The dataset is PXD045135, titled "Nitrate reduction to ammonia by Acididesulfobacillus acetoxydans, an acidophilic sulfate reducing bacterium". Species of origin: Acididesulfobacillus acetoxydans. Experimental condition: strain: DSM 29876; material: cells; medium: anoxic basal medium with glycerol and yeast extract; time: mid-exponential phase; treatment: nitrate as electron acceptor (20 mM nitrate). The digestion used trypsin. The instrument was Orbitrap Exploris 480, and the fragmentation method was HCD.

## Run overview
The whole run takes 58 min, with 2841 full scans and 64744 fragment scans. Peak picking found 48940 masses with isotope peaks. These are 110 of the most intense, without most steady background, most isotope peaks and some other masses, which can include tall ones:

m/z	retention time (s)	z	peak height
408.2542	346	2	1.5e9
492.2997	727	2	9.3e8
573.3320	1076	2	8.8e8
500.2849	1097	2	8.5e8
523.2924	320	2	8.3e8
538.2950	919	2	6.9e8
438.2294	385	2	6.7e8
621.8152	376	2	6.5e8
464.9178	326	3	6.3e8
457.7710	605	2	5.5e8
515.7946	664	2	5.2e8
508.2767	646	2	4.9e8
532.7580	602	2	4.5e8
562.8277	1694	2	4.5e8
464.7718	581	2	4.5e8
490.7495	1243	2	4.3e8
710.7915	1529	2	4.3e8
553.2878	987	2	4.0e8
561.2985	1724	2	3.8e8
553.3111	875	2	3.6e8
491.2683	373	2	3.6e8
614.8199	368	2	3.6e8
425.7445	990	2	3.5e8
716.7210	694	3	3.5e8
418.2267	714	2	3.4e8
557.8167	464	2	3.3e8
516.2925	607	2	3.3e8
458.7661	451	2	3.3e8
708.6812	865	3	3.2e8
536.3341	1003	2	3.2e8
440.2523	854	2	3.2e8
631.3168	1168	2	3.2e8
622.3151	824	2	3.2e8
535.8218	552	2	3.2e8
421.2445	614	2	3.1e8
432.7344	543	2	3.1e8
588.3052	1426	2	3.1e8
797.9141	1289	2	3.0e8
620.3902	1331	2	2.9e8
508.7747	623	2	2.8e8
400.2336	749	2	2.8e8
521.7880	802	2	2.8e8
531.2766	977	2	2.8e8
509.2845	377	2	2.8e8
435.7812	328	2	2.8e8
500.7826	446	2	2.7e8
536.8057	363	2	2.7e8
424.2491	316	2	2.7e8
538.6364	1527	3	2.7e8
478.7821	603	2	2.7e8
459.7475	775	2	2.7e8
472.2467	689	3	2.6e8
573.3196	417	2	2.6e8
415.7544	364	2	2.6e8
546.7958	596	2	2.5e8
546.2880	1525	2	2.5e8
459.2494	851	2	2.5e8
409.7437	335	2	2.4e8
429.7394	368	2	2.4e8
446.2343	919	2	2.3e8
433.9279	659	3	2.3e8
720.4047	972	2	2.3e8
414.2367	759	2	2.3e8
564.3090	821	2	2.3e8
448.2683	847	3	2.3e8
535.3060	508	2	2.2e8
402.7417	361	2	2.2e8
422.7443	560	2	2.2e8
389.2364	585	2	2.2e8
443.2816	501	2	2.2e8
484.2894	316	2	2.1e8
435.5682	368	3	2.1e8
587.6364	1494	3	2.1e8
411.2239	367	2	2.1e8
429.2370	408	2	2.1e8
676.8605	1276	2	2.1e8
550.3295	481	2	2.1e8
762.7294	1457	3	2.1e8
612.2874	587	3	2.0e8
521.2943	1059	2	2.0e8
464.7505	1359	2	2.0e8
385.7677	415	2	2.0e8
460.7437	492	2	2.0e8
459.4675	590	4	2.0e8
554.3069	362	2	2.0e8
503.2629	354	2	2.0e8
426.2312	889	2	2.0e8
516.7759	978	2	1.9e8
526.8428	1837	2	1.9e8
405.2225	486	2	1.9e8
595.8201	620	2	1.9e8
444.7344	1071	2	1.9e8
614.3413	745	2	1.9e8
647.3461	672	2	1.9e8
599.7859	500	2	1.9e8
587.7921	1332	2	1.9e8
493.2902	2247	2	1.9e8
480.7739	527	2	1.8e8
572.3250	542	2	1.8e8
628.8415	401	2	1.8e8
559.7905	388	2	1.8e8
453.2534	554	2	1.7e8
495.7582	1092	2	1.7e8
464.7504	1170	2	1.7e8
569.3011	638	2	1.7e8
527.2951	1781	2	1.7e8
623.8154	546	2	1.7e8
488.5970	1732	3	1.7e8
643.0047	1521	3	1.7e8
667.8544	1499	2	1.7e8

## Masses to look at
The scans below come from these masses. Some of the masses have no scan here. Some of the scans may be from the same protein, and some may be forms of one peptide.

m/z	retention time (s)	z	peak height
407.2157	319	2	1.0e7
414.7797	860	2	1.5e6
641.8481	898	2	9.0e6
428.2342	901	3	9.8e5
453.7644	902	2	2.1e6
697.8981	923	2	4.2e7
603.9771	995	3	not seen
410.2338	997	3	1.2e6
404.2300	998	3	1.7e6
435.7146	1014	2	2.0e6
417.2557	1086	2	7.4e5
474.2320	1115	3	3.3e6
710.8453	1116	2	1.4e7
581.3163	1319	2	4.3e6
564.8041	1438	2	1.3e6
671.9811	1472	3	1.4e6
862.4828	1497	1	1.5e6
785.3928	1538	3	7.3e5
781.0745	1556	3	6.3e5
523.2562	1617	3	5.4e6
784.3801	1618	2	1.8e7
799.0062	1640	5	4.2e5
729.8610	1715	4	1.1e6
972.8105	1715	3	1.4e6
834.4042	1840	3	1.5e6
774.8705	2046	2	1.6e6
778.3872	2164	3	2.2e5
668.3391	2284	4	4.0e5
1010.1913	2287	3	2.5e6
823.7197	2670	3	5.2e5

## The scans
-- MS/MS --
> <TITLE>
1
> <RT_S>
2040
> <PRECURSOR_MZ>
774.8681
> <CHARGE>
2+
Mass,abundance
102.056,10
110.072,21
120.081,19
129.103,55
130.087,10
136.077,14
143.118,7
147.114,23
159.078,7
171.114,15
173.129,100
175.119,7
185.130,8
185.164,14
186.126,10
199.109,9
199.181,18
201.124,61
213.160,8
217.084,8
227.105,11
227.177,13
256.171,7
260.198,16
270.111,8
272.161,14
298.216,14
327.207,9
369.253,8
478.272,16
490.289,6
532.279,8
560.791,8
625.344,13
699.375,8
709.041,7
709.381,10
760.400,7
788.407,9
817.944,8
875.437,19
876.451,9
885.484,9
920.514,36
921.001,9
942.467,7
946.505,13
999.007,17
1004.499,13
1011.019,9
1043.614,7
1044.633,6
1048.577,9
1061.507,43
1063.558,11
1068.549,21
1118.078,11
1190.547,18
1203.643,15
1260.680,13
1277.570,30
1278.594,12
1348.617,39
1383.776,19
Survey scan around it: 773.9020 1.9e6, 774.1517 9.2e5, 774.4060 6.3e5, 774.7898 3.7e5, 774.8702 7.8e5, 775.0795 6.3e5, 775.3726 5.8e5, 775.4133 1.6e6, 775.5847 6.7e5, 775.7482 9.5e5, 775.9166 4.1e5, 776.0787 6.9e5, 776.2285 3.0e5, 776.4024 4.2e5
Fragment assignments:
| m/z | ion |
|---|---|
| 147.114 | y1 +K |
| 260.198 | y2 +I |
| 478.272 | y4 +SM |
| 625.344 | y5 +F |
| 788.407 | y6 +Y |
| 875.437 | y7 +S |
| 1061.507 | y9 +GE |
| 1190.547 | y10 +E |
| 1277.570 | y11 +S |
| 1348.617 | y12 +A |
| 201.124 | b2 +SI |
| 272.161 | b3 +A |
| 129.103 | y1-H2O |
| 130.087 | y1-NH3 |
| 173.129 | a2 |
| 159.078 | AS internal |
| 185.130 | IA internal |
| 217.084 | SE internal |
| 102.056 | imm. E |
| 120.081 | imm. F |
| 136.077 | imm. Y |
Suggested sequence: SIASEGESYFSMIK
Conf.: firm
Probably co-isolated: TPKLDELEHGPWPSFVTEIK (3+), giving b2 199.109, b3 327.207, y4 490.289, y8 920.514, y10 1203.643

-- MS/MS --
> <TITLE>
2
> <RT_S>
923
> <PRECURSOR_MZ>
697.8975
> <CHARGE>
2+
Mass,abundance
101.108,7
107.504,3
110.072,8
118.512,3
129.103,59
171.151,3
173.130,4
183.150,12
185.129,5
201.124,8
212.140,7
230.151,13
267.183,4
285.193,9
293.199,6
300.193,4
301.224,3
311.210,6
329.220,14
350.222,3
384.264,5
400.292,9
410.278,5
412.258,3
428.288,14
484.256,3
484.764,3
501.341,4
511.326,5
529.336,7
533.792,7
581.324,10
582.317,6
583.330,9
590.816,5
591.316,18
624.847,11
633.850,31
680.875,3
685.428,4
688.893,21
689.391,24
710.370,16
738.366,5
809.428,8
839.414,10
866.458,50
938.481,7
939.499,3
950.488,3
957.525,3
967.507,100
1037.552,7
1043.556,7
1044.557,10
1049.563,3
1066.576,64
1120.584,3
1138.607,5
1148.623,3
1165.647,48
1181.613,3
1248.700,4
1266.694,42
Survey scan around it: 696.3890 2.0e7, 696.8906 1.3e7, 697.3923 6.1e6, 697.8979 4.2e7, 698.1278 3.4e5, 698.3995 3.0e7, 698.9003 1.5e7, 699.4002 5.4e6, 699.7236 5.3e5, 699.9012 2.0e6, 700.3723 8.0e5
Fragment assignments:
| m/z | ion |
|---|---|
| 581.324 | y4 |
| 710.370 | y5 +E |
| 866.458 | y7 +GV |
| 967.507 | y8 +T |
| 484.256 | y8++ |
| 1066.576 | y9 +V |
| 533.792 | y9++ |
| 1165.647 | y10 +V |
| 583.330 | y10++ |
| 1266.694 | y11 +T |
| 633.850 | y11++ |
| 230.151 | b2 +KT |
| 329.220 | b3 +V |
| 428.288 | b4 +V |
| 529.336 | b5 +T |
| 685.428 | b7 +GV |
| 624.847 | b11++ |
| 129.103 | y1-H2O |
| 950.488 | y8-NH3 |
| 1148.623 | y10-NH3 |
| 212.140 | b2-H2O |
| 311.210 | b3-H2O |
| 410.278 | b4-H2O |
| 511.326 | b5-H2O |
| 101.108 | a1 |
| 301.224 | a3 |
| 400.292 | a4 |
| 501.341 | a5 |
| 688.893 | parent-H2O++ |
| 689.391 | parent-NH3++ |
| 173.130 | TV-CO internal |
| 201.124 | TV internal |
| 300.193 | TVV internal |
Suggested sequence: KTVVTGVEMFRK
Conf.: firm

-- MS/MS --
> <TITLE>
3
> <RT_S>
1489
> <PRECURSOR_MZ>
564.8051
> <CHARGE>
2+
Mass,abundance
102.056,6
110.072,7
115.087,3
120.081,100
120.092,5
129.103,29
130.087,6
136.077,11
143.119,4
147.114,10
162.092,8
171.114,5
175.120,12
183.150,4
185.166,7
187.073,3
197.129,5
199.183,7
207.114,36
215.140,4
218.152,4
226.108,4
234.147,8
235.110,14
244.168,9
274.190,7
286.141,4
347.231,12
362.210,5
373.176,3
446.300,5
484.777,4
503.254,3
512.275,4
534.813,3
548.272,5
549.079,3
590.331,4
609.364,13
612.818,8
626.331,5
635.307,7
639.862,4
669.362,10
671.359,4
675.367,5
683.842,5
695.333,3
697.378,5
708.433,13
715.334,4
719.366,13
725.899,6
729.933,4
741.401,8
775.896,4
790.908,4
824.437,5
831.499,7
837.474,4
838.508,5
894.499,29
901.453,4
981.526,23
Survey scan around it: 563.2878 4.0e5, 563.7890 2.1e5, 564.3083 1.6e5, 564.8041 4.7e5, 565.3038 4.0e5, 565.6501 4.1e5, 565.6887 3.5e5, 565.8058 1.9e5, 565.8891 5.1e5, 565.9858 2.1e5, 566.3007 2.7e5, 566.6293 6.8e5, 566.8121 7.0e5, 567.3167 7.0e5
Fragment assignments:
| m/z | ion |
|---|---|
| 147.114 | y1 +K |
| 234.147 | y2 +S |
| 347.231 | y3 +L |
| 446.300 | y4 +V |
| 609.364 | y5 +Y |
| 708.433 | y6 +V |
| 837.474 | y7 +E |
| 894.499 | y8 +G |
| 981.526 | y9 +S |
| 235.110 | b2 +FS |
| 129.103 | y1-H2O |
| 130.087 | y1-NH3 |
| 207.114 | a2 |
| 187.073 | GE internal |
| 286.141 | GEV internal |
| 362.210 | VYV internal |
| 373.176 | SGEV internal |
| 102.056 | imm. E |
| 120.081 | imm. F |
| 136.077 | imm. Y |
Suggested sequence: FSGEVYVLSK
Conf.: firm

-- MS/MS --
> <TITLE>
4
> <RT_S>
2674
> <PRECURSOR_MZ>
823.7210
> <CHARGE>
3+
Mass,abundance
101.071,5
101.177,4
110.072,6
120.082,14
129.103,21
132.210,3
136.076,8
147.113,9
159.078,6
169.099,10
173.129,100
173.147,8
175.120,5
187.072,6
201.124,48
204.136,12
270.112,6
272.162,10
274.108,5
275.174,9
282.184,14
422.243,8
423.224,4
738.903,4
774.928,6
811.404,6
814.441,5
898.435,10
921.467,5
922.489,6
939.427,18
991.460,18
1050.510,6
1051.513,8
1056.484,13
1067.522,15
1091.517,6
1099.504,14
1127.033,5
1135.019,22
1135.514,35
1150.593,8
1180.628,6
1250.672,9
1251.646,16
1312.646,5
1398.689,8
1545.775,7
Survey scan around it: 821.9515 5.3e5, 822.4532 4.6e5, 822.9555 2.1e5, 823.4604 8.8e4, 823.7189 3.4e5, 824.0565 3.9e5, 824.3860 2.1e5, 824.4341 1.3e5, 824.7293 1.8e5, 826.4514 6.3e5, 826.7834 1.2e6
Compared with scan 1, the neutral mass is about 920.42 Da heavier. Recurring here: that scan's b2, b3 and y1. Shifted by that mass: scan 1's y2 to 1180.628 (y11 here), y4 to 1398.689 (y13 here), y5 to 1545.775 (y14 here).
Fragment assignments:
| m/z | ion |
|---|---|
| 147.113 | y1 +K |
| 204.136 | y2 +G |
| 275.174 | y3 +A |
| 422.243 | y4 +F |
| 939.427 | y9 |
| 1067.522 | y10 +K |
| 1180.628 | y11 +I |
| 1398.689 | y13 +SM |
| 1545.775 | y14 +F |
| 898.435 | y16++ +SY |
| 991.460 | y18++ +GE |
| 1099.504 | y20++ +SE |
| 1135.019 | y21++ +A |
| 201.124 | b2 +SI |
| 272.162 | b3 +A |
| 129.103 | y1-H2O |
| 1050.510 | y10-NH3 |
| 173.129 | a2 |
| 159.078 | AS internal |
| 187.072 | EG internal |
| 274.108 | SEG internal |
| 120.082 | imm. F |
| 136.076 | imm. Y |
| 1051.513 | y10-NH3 M+1 |
| 1135.514 | y21++ M+1 |
Suggested sequence: SIASEGESYFSMIKGMDDVFAGK
Conf.: firm

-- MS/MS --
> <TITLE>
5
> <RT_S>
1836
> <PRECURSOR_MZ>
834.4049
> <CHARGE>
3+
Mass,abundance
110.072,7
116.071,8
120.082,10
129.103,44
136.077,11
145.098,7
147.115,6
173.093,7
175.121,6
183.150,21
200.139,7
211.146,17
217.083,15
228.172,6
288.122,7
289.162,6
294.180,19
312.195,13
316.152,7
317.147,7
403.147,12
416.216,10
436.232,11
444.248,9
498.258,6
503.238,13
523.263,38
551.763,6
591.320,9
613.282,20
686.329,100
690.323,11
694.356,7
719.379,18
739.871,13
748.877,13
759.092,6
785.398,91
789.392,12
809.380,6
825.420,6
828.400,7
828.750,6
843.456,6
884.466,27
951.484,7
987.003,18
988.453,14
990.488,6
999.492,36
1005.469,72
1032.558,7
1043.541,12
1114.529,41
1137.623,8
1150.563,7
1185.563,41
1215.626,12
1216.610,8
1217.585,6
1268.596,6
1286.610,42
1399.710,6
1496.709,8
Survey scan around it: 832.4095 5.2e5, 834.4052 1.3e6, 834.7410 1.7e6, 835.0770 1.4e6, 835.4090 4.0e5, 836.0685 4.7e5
Fragment assignments:
| m/z | ion |
|---|---|
| 175.121 | y1 +R |
| 289.162 | y2 +N |
| 436.232 | y3 +F |
| 523.263 | y4 +S |
| 686.329 | y5 +Y |
| 785.398 | y6 +V |
| 884.466 | y7 +V |
| 999.492 | y8 +D |
| 1114.529 | y9 +D |
| 1185.563 | y10 +A |
| 1286.610 | y11 +T |
| 1399.710 | y12 +L |
| 748.877 | y13++ +P |
| 217.083 | b2 +TD |
| 316.152 | b3 +V |
| 444.248 | b4 +K |
| 591.320 | b5 +F |
| 719.379 | b6 +Q |
| 1005.469 | b9 +NGD |
| 503.238 | b9++ |
| 551.763 | b10++ +P |
| 1215.626 | b11 +L |
| 694.356 | b13++ +TA |
| 809.380 | b15++ +DD |
| 1268.596 | y11-H2O |
| 739.871 | y13-H2O++ |
| 988.453 | b9-NH3 |
| 828.400 | parent-H2O+++ |
| 145.098 | TA-CO internal |
| 173.093 | TA internal |
| 183.150 | PL-CO internal |
| 211.146 | PL internal |
| 228.172 | VK internal |
| 288.122 | TAD internal |
| 312.195 | PLT internal |
| 403.147 | TADD internal |
| 498.258 | PLTAD internal |
| 613.282 | PLTADD internal |
| 120.082 | imm. F |
| 136.077 | imm. Y |
Suggested sequence: TDVKFQNGDPLTADDVVYSFNR
Conf.: firm

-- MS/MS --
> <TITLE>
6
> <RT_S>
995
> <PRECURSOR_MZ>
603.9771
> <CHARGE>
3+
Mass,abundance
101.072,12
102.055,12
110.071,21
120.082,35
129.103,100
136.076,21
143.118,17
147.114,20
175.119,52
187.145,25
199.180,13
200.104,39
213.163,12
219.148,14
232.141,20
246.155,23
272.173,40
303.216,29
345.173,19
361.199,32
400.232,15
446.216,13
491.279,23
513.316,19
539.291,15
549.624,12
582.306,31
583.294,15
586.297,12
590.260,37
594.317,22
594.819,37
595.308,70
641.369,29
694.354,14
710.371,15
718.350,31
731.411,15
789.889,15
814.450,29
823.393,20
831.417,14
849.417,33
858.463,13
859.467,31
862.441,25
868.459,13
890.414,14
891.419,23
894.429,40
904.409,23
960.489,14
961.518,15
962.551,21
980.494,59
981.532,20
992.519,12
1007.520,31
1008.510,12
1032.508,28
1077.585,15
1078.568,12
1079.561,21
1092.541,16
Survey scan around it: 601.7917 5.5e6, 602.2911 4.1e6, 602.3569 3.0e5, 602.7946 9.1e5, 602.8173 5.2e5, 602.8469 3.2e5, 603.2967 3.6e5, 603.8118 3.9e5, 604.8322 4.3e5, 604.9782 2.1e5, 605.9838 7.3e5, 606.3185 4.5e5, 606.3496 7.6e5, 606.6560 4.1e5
Fragment assignments:
| m/z | ion |
|---|---|
| 175.119 | y1 +R |
| 232.141 | y2 +G |
| 590.260 | y5 +DQD |
| 718.350 | y6 +K |
| 213.163 | b2 +LV |
| 814.450 | b7 |
| 961.518 | b8 +F |
| 789.889 | b13++ |
| 101.072 | imm. Q |
| 120.082 | imm. F |
| 136.076 | imm. Y |
Suggested sequence: LVRNPAYFMKDQDGR
Conf.: firm

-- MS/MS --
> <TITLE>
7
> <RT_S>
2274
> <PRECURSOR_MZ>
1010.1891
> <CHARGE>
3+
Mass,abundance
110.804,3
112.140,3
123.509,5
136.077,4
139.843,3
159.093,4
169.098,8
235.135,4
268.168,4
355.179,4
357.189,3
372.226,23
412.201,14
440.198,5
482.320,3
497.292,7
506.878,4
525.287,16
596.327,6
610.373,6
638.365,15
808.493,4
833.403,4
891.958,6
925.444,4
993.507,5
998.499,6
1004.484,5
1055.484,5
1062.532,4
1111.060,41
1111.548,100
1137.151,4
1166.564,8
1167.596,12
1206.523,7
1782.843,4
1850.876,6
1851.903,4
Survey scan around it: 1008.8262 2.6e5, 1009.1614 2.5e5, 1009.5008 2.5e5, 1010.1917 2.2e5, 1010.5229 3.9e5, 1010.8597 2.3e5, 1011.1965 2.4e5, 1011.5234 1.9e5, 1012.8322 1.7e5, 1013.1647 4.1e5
Fragment assignments:
| m/z | ion |
|---|---|
| 372.226 | y3 +PQK |
| 998.499 | y8 |
| 1062.532 | y19++ |
| 1111.060 | y20++ +P |
| 1167.596 | y21++ +L |
| 268.168 | b3 +AVP |
| 525.287 | b5 +AW |
| 808.493 | b8 +GIL |
| 497.292 | a5 |
| 355.179 | PAW internal |
| 412.201 | PAWG internal |
| 440.198 | PPNM internal |
| 136.077 | imm. Y |
| 159.093 | imm. W |
Suggested sequence: AVPAWGILPPNMPGYLANPAGYKYDPQK
Conf.: good

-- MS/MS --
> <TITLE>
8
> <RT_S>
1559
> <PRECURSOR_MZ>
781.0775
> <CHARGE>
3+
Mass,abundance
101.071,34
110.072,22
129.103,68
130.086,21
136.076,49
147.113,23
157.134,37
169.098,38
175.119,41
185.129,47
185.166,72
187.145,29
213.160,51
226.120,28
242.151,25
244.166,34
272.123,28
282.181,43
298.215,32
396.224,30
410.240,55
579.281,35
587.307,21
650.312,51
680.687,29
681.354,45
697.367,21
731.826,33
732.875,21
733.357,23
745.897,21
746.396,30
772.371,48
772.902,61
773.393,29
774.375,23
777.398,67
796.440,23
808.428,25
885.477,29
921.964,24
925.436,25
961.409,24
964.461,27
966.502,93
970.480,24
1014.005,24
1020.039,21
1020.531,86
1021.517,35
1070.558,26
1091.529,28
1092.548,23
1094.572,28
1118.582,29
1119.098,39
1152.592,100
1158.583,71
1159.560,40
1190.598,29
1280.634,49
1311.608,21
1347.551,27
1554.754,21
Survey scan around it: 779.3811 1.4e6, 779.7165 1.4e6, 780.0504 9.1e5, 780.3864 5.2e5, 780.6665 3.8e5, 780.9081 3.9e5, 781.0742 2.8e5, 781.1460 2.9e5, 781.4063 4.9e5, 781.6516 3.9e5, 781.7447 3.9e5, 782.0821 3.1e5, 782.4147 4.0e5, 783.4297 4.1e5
Fragment assignments:
| m/z | ion |
|---|---|
| 147.113 | y1 +K |
| 244.166 | y2 +P |
| 1158.583 | y10 |
| 777.398 | y14++ |
| 185.129 | b2 +AL |
| 298.215 | b3 +L |
| 885.477 | b9 |
| 1070.558 | b11 +QG |
| 129.103 | y1-H2O |
| 130.086 | y1-NH3 |
| 650.312 | y5-NH3 |
| 1094.572 | y10-CH4SO |
| 1014.005 | y19-NH3++ |
| 157.134 | a2 |
| 396.224 | PQGL internal |
| 101.071 | imm. Q |
| 110.072 | imm. H |
| 136.076 | imm. Y |
Suggested sequence: ALLAQAGYPQGLPGEHAM[Oxidation]IYPK
Conf.: good

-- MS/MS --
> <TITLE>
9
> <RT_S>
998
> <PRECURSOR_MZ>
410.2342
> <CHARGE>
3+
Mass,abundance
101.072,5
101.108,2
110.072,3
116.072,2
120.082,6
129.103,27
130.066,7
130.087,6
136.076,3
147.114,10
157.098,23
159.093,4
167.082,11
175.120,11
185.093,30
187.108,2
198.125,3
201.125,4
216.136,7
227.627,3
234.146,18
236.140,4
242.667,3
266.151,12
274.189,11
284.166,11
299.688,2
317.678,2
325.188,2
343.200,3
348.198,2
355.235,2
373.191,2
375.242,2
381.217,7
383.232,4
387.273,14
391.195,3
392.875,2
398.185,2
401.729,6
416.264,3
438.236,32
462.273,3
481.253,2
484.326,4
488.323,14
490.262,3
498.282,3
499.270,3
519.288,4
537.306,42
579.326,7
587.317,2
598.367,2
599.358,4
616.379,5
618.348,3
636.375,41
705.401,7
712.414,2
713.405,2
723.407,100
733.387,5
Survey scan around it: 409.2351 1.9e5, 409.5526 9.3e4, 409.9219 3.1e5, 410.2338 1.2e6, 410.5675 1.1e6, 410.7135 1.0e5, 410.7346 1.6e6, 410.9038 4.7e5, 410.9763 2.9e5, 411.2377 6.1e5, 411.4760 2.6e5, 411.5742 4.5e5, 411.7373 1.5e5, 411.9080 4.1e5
Fragment assignments:
| m/z | ion |
|---|---|
| 175.120 | y1 +R |
| 274.189 | y2 +V |
| 387.273 | y3 +L |
| 488.323 | y4 +T |
| 616.379 | y5 +Q |
| 216.136 | b2 +KS |
| 157.098 | b3++ +P |
| 499.270 | b4 +W |
| 598.367 | y5-H2O |
| 599.358 | y5-NH3 |
| 299.688 | y5-H2O++ |
| 712.414 | y6-H2O |
| 498.282 | y8-H2O++ |
| 198.125 | b2-H2O |
| 481.253 | b4-H2O |
| 101.108 | a1 |
| 101.072 | imm. Q |
| 159.093 | imm. W |
Suggested sequence: KSPWNQTLVR
Conf.: firm

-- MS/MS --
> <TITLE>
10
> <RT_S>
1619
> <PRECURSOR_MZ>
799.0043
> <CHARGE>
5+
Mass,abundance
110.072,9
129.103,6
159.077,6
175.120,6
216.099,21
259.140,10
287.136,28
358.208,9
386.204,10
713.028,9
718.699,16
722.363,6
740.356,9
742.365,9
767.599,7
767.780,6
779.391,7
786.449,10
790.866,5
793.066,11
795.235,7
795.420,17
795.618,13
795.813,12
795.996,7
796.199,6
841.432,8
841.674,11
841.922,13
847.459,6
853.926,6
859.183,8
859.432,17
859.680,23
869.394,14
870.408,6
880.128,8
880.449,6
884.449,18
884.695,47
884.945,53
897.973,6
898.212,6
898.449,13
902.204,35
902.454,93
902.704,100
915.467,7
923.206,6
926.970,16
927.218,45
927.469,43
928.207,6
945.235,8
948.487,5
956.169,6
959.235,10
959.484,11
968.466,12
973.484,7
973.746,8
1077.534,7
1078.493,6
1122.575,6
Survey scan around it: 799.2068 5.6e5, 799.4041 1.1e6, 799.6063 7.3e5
Fragment assignments:
| m/z | ion |
|---|---|
| 175.120 | y1 +R |
| 740.356 | y6 |
| 869.394 | y7 +E |
| 968.466 | y8 +V |
| 915.467 | y24+++ |
| 159.077 | b2 +TG |
| 216.099 | b3 +G |
| 287.136 | b4 +A |
| 386.204 | b5 +V |
| 259.140 | y2-NH3 |
| 358.208 | a5 |
| 110.072 | imm. H |
Suggested sequence: TGGAVATAFDQIDKAPEERERGITISTAHVEYETATR
Conf.: good

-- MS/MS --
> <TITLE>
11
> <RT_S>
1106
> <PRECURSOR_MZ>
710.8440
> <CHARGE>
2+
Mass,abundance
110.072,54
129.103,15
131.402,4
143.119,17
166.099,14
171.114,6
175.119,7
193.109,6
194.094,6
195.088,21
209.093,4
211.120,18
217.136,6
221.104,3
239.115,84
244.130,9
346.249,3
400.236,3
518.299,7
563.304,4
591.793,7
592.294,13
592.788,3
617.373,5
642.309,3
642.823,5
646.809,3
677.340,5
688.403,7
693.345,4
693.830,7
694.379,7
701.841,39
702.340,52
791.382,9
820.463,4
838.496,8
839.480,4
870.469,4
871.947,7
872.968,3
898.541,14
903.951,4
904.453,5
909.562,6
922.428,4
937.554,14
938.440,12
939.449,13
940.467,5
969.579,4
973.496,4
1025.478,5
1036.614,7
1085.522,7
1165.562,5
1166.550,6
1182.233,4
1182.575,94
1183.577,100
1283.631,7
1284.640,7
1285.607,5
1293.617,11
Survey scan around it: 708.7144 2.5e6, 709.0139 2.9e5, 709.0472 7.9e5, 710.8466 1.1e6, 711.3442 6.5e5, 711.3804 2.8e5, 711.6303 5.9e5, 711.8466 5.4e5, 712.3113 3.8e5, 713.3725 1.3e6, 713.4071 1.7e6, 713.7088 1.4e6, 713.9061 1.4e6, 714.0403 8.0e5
Fragment assignments:
| m/z | ion |
|---|---|
| 244.130 | y2 +PQ |
| 400.236 | y3 +R |
| 563.304 | y4 +Y |
| 677.340 | y5 +N |
| 791.382 | y6 +N |
| 938.440 | y7 +F |
| 1085.522 | y8 +F |
| 1182.575 | y9 +P |
| 591.793 | y9++ |
| 1283.631 | y10 +T |
| 642.309 | y10++ |
| 239.115 | b2 +HT |
| 1165.562 | y9-NH3 |
| 221.104 | b2-H2O |
| 211.120 | a2 |
| 701.841 | parent-H2O++ |
| 702.340 | parent-NH3++ |
| 110.072 | imm. H |
| 939.449 | y7 M+1 |
| 1183.577 | y9 M+1 |
| 1284.640 | y10 M+1 |
Suggested sequence: HTPFFNNYRPQ
Conf.: firm

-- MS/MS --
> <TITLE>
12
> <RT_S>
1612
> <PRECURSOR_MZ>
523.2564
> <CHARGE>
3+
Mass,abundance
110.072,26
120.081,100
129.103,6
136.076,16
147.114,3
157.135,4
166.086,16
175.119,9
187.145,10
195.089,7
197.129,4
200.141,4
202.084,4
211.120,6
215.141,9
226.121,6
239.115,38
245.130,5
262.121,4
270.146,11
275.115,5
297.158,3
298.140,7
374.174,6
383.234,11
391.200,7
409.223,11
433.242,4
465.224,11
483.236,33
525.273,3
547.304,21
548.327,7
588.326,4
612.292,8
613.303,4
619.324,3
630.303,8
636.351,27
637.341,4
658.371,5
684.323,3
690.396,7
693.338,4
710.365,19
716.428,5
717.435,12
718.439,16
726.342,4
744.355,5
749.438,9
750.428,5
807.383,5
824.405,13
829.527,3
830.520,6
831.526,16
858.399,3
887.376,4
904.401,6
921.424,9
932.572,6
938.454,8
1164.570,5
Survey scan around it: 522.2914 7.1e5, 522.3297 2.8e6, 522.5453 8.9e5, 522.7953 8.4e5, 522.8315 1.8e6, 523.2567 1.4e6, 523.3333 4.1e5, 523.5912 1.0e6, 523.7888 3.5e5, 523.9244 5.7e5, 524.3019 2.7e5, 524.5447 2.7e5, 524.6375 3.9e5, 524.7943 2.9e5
Compared with scan 11, the neutral mass is about 147.07 Da heavier. Shared peaks include that scan's b2. Shifted by that mass: that scan's y2 to 391.200 (y3 here), y3 to 547.304 (y4 here), y4 to 710.365 (y5 here), y5 to 824.405 (y6 here), y6 to 938.454 (y7 here).
Fragment assignments:
| m/z | ion |
|---|---|
| 166.086 | y1 +F |
| 391.200 | y3 +PQ |
| 547.304 | y4 +R |
| 710.365 | y5 +Y |
| 824.405 | y6 +N |
| 938.454 | y7 +N |
| 239.115 | b2 +HT |
| 483.236 | b4 +PF |
| 630.303 | b5 +F |
| 744.355 | b6 +N |
| 858.399 | b7 +N |
| 374.174 | y3-NH3 |
| 693.338 | y5-NH3 |
| 807.383 | y6-NH3 |
| 921.424 | y7-NH3 |
| 465.224 | b4-H2O |
| 612.292 | b5-H2O |
| 726.342 | b6-H2O |
| 211.120 | a2 |
| 226.121 | PQ internal |
| 245.130 | PF internal |
| 262.121 | FN internal |
| 110.072 | imm. H |
| 120.081 | imm. F |
| 136.076 | imm. Y |
Suggested sequence: HTPFFNNYRPQF
Conf.: firm

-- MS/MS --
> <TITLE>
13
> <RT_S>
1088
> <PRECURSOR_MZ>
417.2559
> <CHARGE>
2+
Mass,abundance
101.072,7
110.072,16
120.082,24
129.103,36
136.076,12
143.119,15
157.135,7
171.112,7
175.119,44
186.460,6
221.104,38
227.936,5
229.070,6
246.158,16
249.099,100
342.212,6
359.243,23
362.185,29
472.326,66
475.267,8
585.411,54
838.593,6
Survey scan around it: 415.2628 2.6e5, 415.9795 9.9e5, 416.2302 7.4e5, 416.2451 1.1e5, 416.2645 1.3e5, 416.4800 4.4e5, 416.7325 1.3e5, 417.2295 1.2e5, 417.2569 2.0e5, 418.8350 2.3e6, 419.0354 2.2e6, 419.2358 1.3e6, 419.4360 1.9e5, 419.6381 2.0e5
Fragment assignments:
| m/z | ion |
|---|---|
| 175.119 | y1 +R |
| 246.158 | y2 +A |
| 359.243 | y3 +L |
| 472.326 | y4 +L |
| 585.411 | y5 +I |
| 249.099 | b2 +[Glu->pyro-Glu]-EH |
| 362.185 | b3 +I |
| 475.267 | b4 +L |
| 342.212 | y3-NH3 |
| 221.104 | a2 |
| 110.072 | imm. H |
Suggested sequence: [Glu->pyro-Glu]-EHILLAR
Conf.: fair

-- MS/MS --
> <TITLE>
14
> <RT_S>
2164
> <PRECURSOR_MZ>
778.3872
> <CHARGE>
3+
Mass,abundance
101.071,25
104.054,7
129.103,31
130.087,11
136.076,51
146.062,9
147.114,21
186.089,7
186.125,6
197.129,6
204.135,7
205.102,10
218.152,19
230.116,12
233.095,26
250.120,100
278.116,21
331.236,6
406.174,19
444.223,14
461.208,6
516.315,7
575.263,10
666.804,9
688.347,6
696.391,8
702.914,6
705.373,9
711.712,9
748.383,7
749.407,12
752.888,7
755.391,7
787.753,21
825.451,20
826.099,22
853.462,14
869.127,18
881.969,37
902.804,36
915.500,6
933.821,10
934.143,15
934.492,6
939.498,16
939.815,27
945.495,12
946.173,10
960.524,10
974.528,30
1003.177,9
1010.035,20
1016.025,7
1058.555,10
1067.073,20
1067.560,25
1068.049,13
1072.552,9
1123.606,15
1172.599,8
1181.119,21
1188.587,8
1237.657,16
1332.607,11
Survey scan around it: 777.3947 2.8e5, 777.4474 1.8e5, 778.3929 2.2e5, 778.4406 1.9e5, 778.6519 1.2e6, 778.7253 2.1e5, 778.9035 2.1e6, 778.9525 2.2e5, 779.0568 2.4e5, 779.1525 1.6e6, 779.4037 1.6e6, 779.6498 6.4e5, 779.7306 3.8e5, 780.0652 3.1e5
Fragment assignments:
| m/z | ion |
|---|---|
| 444.223 | y4 |
| 688.347 | y6 +IM |
| 1332.607 | y12 |
| 666.804 | y12++ |
| 575.263 | b6 |
| 104.054 | imm. M |
Suggested sequence: TTDVTGVITLPEGTEMIMPGDR
Conf.: tentative

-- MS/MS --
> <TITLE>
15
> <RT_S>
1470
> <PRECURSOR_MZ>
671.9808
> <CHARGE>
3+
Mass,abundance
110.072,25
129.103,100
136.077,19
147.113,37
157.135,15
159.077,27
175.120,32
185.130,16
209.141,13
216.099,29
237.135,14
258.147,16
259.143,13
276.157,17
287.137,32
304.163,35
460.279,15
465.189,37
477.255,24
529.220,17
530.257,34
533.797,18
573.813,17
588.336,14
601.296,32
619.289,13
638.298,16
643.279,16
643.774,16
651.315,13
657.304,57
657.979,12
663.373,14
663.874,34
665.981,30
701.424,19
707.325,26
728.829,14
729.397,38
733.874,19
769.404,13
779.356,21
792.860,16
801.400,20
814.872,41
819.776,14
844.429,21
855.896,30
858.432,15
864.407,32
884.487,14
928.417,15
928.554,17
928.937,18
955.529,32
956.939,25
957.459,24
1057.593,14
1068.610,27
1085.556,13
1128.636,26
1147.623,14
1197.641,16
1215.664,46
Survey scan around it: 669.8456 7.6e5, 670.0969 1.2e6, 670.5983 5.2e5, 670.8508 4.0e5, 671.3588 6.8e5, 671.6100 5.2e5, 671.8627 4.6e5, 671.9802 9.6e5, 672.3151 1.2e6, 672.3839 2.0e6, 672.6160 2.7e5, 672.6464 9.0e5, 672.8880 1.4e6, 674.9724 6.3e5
Relative to scan 10, this peptide measures about 1977.06 Da lighter. Shared peaks include scan 10's b2, b3, b4 and y1.
Fragment assignments:
| m/z | ion |
|---|---|
| 175.120 | y1 +R |
| 304.163 | y2 +E |
| 530.257 | y4 +PE |
| 601.296 | y5 +A |
| 729.397 | y6 +K |
| 844.429 | y7 +D |
| 1085.556 | y9 +QI |
| 728.829 | y12++ +AFD[Cation:Ca] |
| 779.356 | y13++ +T |
| 814.872 | y14++ +A |
| 864.407 | y15++ +V |
| 928.417 | y17++ +GA |
| 619.289 | y17+++ |
| 956.939 | y18++ +G |
| 638.298 | y18+++ |
| 159.077 | b2 +TG |
| 216.099 | b3 +G |
| 287.137 | b4 +A |
| 707.325 | b14++ |
| 855.896 | b17++ +APE |
| 259.143 | a4 |
| 665.981 | parent-H2O+++ |
Suggested sequence: TGGAVATAFDQIDKAPEER plus a calcium ion in place of two protons (+37.947 Da), site not determined
Conf.: good

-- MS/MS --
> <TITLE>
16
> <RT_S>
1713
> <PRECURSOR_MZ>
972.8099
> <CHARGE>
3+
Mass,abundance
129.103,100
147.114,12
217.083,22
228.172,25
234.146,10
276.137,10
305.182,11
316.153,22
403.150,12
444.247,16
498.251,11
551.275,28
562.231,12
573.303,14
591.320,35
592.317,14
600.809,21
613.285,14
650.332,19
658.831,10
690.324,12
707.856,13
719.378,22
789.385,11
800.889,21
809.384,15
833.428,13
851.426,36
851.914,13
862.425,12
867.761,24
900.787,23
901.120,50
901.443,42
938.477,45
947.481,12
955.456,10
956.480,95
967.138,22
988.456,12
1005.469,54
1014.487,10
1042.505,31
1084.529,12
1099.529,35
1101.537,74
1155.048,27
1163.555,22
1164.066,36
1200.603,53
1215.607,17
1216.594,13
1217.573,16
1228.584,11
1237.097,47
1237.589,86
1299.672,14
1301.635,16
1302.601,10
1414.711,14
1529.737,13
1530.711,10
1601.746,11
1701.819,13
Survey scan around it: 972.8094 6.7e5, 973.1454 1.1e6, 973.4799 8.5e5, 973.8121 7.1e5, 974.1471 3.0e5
Relative to scan 5, this peptide measures about 415.22 Da heavier. Recurring here: scan 5's b2, b3, b4, b5, b6, b9, b11 and b15++. Moved by the same mass: that scan's y4 to 938.477 (y8 here), y5 to 1101.537 (y9 here), y6 to 1200.603 (y10 here), y7 to 1299.672 (y11 here), y8 to 1414.711 (y12 here).
Fragment assignments:
| m/z | ion |
|---|---|
| 147.114 | y1 +K |
| 234.146 | y2 +S |
| 305.182 | y3 +A |
| 938.477 | y8 |
| 1101.537 | y9 +Y |
| 551.275 | y9++ |
| 1200.603 | y10 +V |
| 600.809 | y10++ |
| 1299.672 | y11 +V |
| 1414.711 | y12 +D |
| 707.856 | y12++ |
| 1529.737 | y13 +D |
| 800.889 | y14++ +A |
| 1701.819 | y15 +T |
| 956.480 | y17++ +PL |
| 1042.505 | y19++ +GD |
| 1099.529 | y20++ +N |
| 1163.555 | y21++ +Q |
| 1237.097 | y22++ +F |
| 867.761 | y23+++ +K |
| 900.787 | y24+++ +V |
| 217.083 | b2 +TD |
| 316.153 | b3 +V |
| 444.247 | b4 +K |
| 591.320 | b5 +F |
| 719.378 | b6 +Q |
| 833.428 | b7 +N |
| 1005.469 | b9 +GD |
| 1215.607 | b11 +PL |
| 658.831 | b12++ +T |
| 809.384 | b15++ +ADD |
| 1164.066 | b21++ |
| 129.103 | y1-H2O |
| 947.481 | y17-H2O++ |
| 1228.584 | y22-NH3++ |
| 573.303 | b5-H2O |
| 988.456 | b9-NH3 |
| 1155.048 | b21-H2O++ |
| 967.138 | parent-NH3+++ |
| 228.172 | VK internal |
| 276.137 | FQ internal |
| 403.150 | TADD internal |
| 613.285 | PLTADD internal |
| 901.120 | y24+++ M+1 |
| 1237.589 | y22++ M+1 |
Suggested sequence: TDVKFQNGDPLTADDVVYSFNREASK
Conf.: firm

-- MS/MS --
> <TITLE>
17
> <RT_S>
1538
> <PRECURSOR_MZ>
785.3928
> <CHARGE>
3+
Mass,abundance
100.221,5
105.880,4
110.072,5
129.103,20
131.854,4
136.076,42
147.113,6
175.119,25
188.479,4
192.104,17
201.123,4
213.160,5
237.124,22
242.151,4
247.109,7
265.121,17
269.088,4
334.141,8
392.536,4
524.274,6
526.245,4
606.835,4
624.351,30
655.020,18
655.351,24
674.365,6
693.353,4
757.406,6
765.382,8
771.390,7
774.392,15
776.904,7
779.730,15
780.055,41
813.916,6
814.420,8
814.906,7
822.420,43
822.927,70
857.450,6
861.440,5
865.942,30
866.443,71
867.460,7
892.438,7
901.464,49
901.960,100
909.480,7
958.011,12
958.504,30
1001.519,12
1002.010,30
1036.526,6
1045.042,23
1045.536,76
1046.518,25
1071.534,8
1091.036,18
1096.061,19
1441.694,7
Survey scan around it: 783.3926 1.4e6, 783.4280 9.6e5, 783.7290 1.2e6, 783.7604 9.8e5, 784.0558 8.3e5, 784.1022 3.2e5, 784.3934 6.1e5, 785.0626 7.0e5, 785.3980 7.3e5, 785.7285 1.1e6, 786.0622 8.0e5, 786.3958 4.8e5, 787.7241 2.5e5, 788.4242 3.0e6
Fragment assignments:
| m/z | ion |
|---|---|
| 175.119 | y1 +R |
| 765.382 | y7 |
| 674.365 | y12++ |
| 774.392 | y14++ +AE |
| 822.927 | y15++ +P |
| 866.443 | y16++ +S |
| 901.960 | y17++ +A |
| 958.504 | y18++ +L |
| 1002.010 | y19++ +S |
| 1045.536 | y20++ +S |
| 1096.061 | y21++ +T |
| 265.121 | b2 +YT |
| 1001.519 | y9-NH3 |
| 813.916 | y15-H2O++ |
| 814.420 | y15-NH3++ |
| 857.450 | y16-H2O++ |
| 1036.526 | y20-H2O++ |
| 247.109 | b2-H2O |
| 334.141 | b3-H2O |
| 237.124 | a2 |
| 779.730 | parent-NH3+++ |
| 136.076 | imm. Y |
Suggested sequence: YTSSLASPAELSQ[Deamidated]RPMGTGPFR
Conf.: good

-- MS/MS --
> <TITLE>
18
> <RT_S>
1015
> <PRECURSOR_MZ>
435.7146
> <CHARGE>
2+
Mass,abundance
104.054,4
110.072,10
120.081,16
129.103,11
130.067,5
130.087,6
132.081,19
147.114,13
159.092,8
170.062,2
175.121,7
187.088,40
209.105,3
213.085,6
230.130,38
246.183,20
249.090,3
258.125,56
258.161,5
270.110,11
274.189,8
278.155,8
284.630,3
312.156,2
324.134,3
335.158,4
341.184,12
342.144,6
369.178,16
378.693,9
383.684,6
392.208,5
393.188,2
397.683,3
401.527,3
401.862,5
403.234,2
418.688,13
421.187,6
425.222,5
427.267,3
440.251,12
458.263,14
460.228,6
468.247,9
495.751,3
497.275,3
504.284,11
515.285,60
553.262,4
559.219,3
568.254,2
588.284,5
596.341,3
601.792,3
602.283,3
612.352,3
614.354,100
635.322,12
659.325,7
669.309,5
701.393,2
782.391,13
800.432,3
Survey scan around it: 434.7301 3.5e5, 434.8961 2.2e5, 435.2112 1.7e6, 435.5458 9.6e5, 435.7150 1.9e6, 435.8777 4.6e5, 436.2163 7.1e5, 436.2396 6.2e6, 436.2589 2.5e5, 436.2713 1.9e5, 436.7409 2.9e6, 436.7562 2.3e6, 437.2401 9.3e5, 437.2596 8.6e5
Fragment assignments:
| m/z | ion |
|---|---|
| 147.114 | y1 +K |
| 278.155 | y2 +M |
| 425.222 | y3 +F |
| 588.284 | y4 +Y |
| 659.325 | y5 +A |
| 378.693 | y6++ +P |
| 129.103 | y1-H2O |
| 130.087 | y1-NH3 |
| 104.054 | imm. M |
| 120.081 | imm. F |
Suggested sequence: NPAYFMK
Conf.: good
Probably co-isolated: AWVGPDVK (2+), giving y2 246.183, b2 258.125, y4 458.263, y5 515.285, y6 614.354, y7 800.432

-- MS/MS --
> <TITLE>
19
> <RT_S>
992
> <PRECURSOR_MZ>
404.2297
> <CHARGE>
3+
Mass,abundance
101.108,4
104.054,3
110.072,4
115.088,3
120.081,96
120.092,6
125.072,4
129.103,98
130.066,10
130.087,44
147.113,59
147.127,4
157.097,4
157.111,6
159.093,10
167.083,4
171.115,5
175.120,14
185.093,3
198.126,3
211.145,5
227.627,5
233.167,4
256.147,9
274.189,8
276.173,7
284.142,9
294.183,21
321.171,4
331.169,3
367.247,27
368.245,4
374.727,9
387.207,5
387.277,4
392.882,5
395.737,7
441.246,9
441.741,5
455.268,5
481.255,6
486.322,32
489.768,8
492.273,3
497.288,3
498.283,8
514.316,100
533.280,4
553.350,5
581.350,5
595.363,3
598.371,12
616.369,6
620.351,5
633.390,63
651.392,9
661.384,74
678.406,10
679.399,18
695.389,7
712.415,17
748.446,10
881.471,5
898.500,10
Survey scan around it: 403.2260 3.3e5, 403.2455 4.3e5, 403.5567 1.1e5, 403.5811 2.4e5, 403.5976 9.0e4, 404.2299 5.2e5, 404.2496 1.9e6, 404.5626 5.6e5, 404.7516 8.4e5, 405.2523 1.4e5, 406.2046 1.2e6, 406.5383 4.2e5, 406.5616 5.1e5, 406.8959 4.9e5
Fragment assignments:
| m/z | ion |
|---|---|
| 175.120 | y1 +R |
| 274.189 | y2 +V |
| 387.277 | y3 +L |
| 598.371 | y5 +QT[Dehydrated] |
| 712.415 | y6 +N |
| 898.500 | y7 +W |
| 498.283 | y8++ +P |
| 157.097 | b3++ +KSP |
| 157.111 | y1-H2O |
| 581.350 | y5-NH3 |
| 695.389 | y6-NH3 |
| 881.471 | y7-NH3 |
| 441.246 | y7-NH3++ |
| 489.768 | y8-NH3++ |
| 533.280 | y9-NH3++ |
| 198.126 | b2-H2O |
| 481.255 | b4-H2O |
| 101.108 | a1 |
| 159.093 | imm. W |
Suggested sequence: KSPWNQT[Dehydrated]LVR
Conf.: tentative

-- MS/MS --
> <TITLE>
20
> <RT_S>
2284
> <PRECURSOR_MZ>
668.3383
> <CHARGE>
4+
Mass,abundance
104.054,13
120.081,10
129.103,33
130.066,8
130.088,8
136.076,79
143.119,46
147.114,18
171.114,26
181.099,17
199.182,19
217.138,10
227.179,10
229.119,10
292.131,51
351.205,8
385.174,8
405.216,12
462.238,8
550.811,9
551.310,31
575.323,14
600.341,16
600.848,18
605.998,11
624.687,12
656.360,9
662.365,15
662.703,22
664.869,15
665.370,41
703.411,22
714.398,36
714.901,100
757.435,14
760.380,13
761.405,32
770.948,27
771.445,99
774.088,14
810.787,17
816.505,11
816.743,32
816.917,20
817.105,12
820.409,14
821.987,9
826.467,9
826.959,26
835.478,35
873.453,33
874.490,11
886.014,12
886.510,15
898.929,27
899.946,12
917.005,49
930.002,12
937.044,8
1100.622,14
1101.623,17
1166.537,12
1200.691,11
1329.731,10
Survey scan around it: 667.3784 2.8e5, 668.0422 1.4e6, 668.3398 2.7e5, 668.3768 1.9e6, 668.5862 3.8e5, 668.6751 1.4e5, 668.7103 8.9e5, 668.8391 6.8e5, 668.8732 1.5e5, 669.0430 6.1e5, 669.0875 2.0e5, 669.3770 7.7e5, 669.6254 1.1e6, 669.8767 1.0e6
Fragment assignments:
| m/z | ion |
|---|---|
| 147.114 | y1 +K |
| 820.409 | y7 |
| 1166.537 | y10 +NTM |
| 898.929 | y16++ |
| 575.323 | b5 |
| 761.405 | b6 +W |
| 874.490 | b7 +I |
| 129.103 | y1-H2O |
| 130.088 | y1-NH3 |
| 104.054 | imm. M |
| 120.081 | imm. F |
Suggested sequence: KLDFAWIPTADFVNTMNDANMKK
Conf.: good

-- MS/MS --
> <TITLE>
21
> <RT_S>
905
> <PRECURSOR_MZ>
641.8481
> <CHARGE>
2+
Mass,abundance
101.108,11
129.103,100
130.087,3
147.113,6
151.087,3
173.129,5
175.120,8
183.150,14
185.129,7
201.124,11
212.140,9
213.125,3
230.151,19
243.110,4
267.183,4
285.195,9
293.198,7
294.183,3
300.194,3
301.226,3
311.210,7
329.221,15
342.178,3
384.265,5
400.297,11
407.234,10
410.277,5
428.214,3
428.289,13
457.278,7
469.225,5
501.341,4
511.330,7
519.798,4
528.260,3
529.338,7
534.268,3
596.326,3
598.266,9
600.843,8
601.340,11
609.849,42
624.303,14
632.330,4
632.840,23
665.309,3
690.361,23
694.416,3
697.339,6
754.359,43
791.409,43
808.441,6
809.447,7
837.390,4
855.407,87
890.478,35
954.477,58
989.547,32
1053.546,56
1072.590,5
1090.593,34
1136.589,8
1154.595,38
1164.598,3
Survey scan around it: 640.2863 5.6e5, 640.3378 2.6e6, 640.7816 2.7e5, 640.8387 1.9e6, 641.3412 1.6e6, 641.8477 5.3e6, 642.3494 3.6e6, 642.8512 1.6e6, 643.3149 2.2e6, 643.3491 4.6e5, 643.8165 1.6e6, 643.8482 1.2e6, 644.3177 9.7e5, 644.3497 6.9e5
Against scan 2, this peptide measures about 112.10 Da lighter. Recurring here: that scan's b2, b3, b4 and b5. Moved by the same mass: that scan's y4 to 469.225 (y3 here), y5 to 598.266 (y4 here), y7 to 754.359 (y6 here), y8 to 855.407 (y7 here), y9 to 954.477 (y8 here).
Fragment assignments:
| m/z | ion |
|---|---|
| 175.120 | y1 +R |
| 469.225 | y3 +M[Oxidation]F |
| 598.266 | y4 +E |
| 697.339 | y5 +V |
| 754.359 | y6 +G |
| 855.407 | y7 +T |
| 954.477 | y8 +V |
| 1053.546 | y9 +V |
| 1154.595 | y10 +T |
| 230.151 | b2 +KT |
| 329.221 | b3 +V |
| 428.289 | b4 +V |
| 529.338 | b5 +T |
| 534.268 | y4-CH4SO |
| 690.361 | y6-CH4SO |
| 791.409 | y7-CH4SO |
| 837.390 | y7-H2O |
| 890.478 | y8-CH4SO |
| 989.547 | y9-CH4SO |
| 1090.593 | y10-CH4SO |
| 1136.589 | y10-H2O |
| 212.140 | b2-H2O |
| 213.125 | b2-NH3 |
| 311.210 | b3-H2O |
| 410.277 | b4-H2O |
| 511.330 | b5-H2O |
| 101.108 | a1 |
| 301.226 | a3 |
| 400.297 | a4 |
| 501.341 | a5 |
| 609.849 | parent-CH4SO++ |
| 632.840 | parent-H2O++ |
| 173.129 | TV-CO internal |
| 201.124 | TV internal |
| 300.194 | TVV internal |
Suggested sequence: KTVVTGVEM[Oxidation]FR
Conf.: firm

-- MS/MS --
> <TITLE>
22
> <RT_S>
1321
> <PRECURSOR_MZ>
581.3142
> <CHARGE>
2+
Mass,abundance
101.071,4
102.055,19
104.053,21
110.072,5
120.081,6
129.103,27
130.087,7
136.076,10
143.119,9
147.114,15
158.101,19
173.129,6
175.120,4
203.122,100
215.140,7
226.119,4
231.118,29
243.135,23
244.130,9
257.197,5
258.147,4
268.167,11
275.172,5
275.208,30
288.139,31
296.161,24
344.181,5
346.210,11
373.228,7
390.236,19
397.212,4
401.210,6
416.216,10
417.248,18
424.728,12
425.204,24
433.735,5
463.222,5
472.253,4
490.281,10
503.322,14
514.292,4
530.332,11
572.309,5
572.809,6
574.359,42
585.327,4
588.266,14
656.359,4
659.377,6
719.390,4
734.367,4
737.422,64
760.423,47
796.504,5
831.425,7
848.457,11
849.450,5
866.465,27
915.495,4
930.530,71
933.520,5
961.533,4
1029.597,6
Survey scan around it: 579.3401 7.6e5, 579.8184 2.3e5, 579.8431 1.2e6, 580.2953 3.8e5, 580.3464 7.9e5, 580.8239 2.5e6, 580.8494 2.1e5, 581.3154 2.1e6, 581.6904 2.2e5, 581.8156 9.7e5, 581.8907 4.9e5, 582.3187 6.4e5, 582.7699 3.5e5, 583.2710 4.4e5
Fragment assignments:
| m/z | ion |
|---|---|
| 147.114 | y1 +K |
| 275.208 | y2 +K |
| 390.236 | y3 +D |
| 503.322 | y4 +I |
| 574.359 | y5 +A |
| 737.422 | y6 +Y |
| 866.465 | y7 +E |
| 433.735 | y7++ |
| 490.281 | y8++ +L |
| 296.161 | b3 +[Gln->pyro-Glu]-QAL |
| 425.204 | b4 +E |
| 588.266 | b5 +Y |
| 129.103 | y1-H2O |
| 130.087 | y1-NH3 |
| 257.197 | y2-H2O |
| 848.457 | y7-H2O |
| 849.450 | y7-NH3 |
| 424.728 | y7-H2O++ |
| 961.533 | y8-H2O |
| 268.167 | a3 |
| 397.212 | a4 |
| 572.309 | parent-H2O++ |
| 572.809 | parent-NH3++ |
| 463.222 | YAID internal |
| 101.071 | imm. Q |
| 102.055 | imm. E |
| 136.076 | imm. Y |
Suggested sequence: [Gln->pyro-Glu]-QALEYAIDKK
Conf.: firm
Probably co-isolated: MVGITEIAAQK (2+), giving b2 231.118, y2 275.172, b3 288.139, y3 346.210, y4 417.248, y5 530.332, y6 659.377, y7 760.423, y9 930.530, y10 1029.597

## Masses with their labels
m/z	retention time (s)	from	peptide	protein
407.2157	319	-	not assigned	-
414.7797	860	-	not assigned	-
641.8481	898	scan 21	KTVVTGVEM[Oxidation]FR	tuf
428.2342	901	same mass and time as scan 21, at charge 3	KTVVTGVEM[Oxidation]FR	tuf
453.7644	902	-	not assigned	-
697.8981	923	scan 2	KTVVTGVEMFRK	tuf
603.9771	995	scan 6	LVRNPAYFMKDQDGR	Periplasmic dipeptide transport protein (A0A8S0X6L4)
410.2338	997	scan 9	KSPWNQTLVR	Periplasmic dipeptide transport protein (A0A8S0X6L4)
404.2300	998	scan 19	KSPWNQT[Dehydrated]LVR (only a guess)	Periplasmic dipeptide transport protein (A0A8S0X6L4), if the peptide is right
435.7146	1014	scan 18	NPAYFMK	Periplasmic dipeptide transport protein (A0A8S0X6L4)
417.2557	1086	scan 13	[Glu->pyro-Glu]-EHILLAR (uncertain)	tuf, if the peptide is right
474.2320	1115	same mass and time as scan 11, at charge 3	HTPFFNNYRPQ	tuf
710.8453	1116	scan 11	HTPFFNNYRPQ	tuf
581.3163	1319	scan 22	[Gln->pyro-Glu]-QALEYAIDKK	Periplasmic dipeptide transport protein (A0A8S0X6L4)
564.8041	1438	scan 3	FSGEVYVLSK	tuf
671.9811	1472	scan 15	TGGAVATAFDQIDKAPEER with a calcium ion in place of two protons (+37.947 Da) (unlocalised)	tuf
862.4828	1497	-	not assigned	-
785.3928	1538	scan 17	YTSSLASPAELSQ[Deamidated]RPMGTGPFR	Periplasmic dipeptide transport protein (A0A8S0X6L4)
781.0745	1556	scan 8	ALLAQAGYPQGLPGEHAM[Oxidation]IYPK	Periplasmic dipeptide transport protein (A0A8S0X6L4)
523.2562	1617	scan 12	HTPFFNNYRPQF	tuf
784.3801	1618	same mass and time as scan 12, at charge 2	HTPFFNNYRPQF	tuf
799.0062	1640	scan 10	TGGAVATAFDQIDKAPEERERGITISTAHVEYETATR	tuf
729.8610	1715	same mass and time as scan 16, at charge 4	TDVKFQNGDPLTADDVVYSFNREASK	Periplasmic dipeptide transport protein (A0A8S0X6L4)
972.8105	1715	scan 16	TDVKFQNGDPLTADDVVYSFNREASK	Periplasmic dipeptide transport protein (A0A8S0X6L4)
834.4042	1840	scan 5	TDVKFQNGDPLTADDVVYSFNR	Periplasmic dipeptide transport protein (A0A8S0X6L4)
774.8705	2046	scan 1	SIASEGESYFSMIK	Periplasmic dipeptide transport protein (A0A8S0X6L4)
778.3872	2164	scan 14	TTDVTGVITLPEGTEMIMPGDR (uncertain)	tuf, if the peptide is right
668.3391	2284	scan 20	KLDFAWIPTADFVNTMNDANMKK	Periplasmic dipeptide transport protein (A0A8S0X6L4)
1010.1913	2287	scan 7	AVPAWGILPPNMPGYLANPAGYKYDPQK	Periplasmic dipeptide transport protein (A0A8S0X6L4)
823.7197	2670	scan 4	SIASEGESYFSMIKGMDDVFAGK	Periplasmic dipeptide transport protein (A0A8S0X6L4)

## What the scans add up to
- Scans 1, 4, 5, 6, 7, 8, 9, 16, 17, 18, 20 and 22: 12 peptides of Periplasmic dipeptide transport protein (DEACI_3319, A0A8S0X6L4). These scans cover residues 117-165, 207-228, 240-254, 281-303, 322-341, 351-378 and 381-402 of its 561 residues. Scan 19 may belong here too.
- Scans 2, 3, 10, 11, 12, 15 and 21: 7 peptides of Elongation factor Tu (tuf, A0A8S0W6T7). These scans cover residues 39-75, 259-270, 311-320 and 326-337 of its 400 residues. Scans 13 and 14 may belong here too.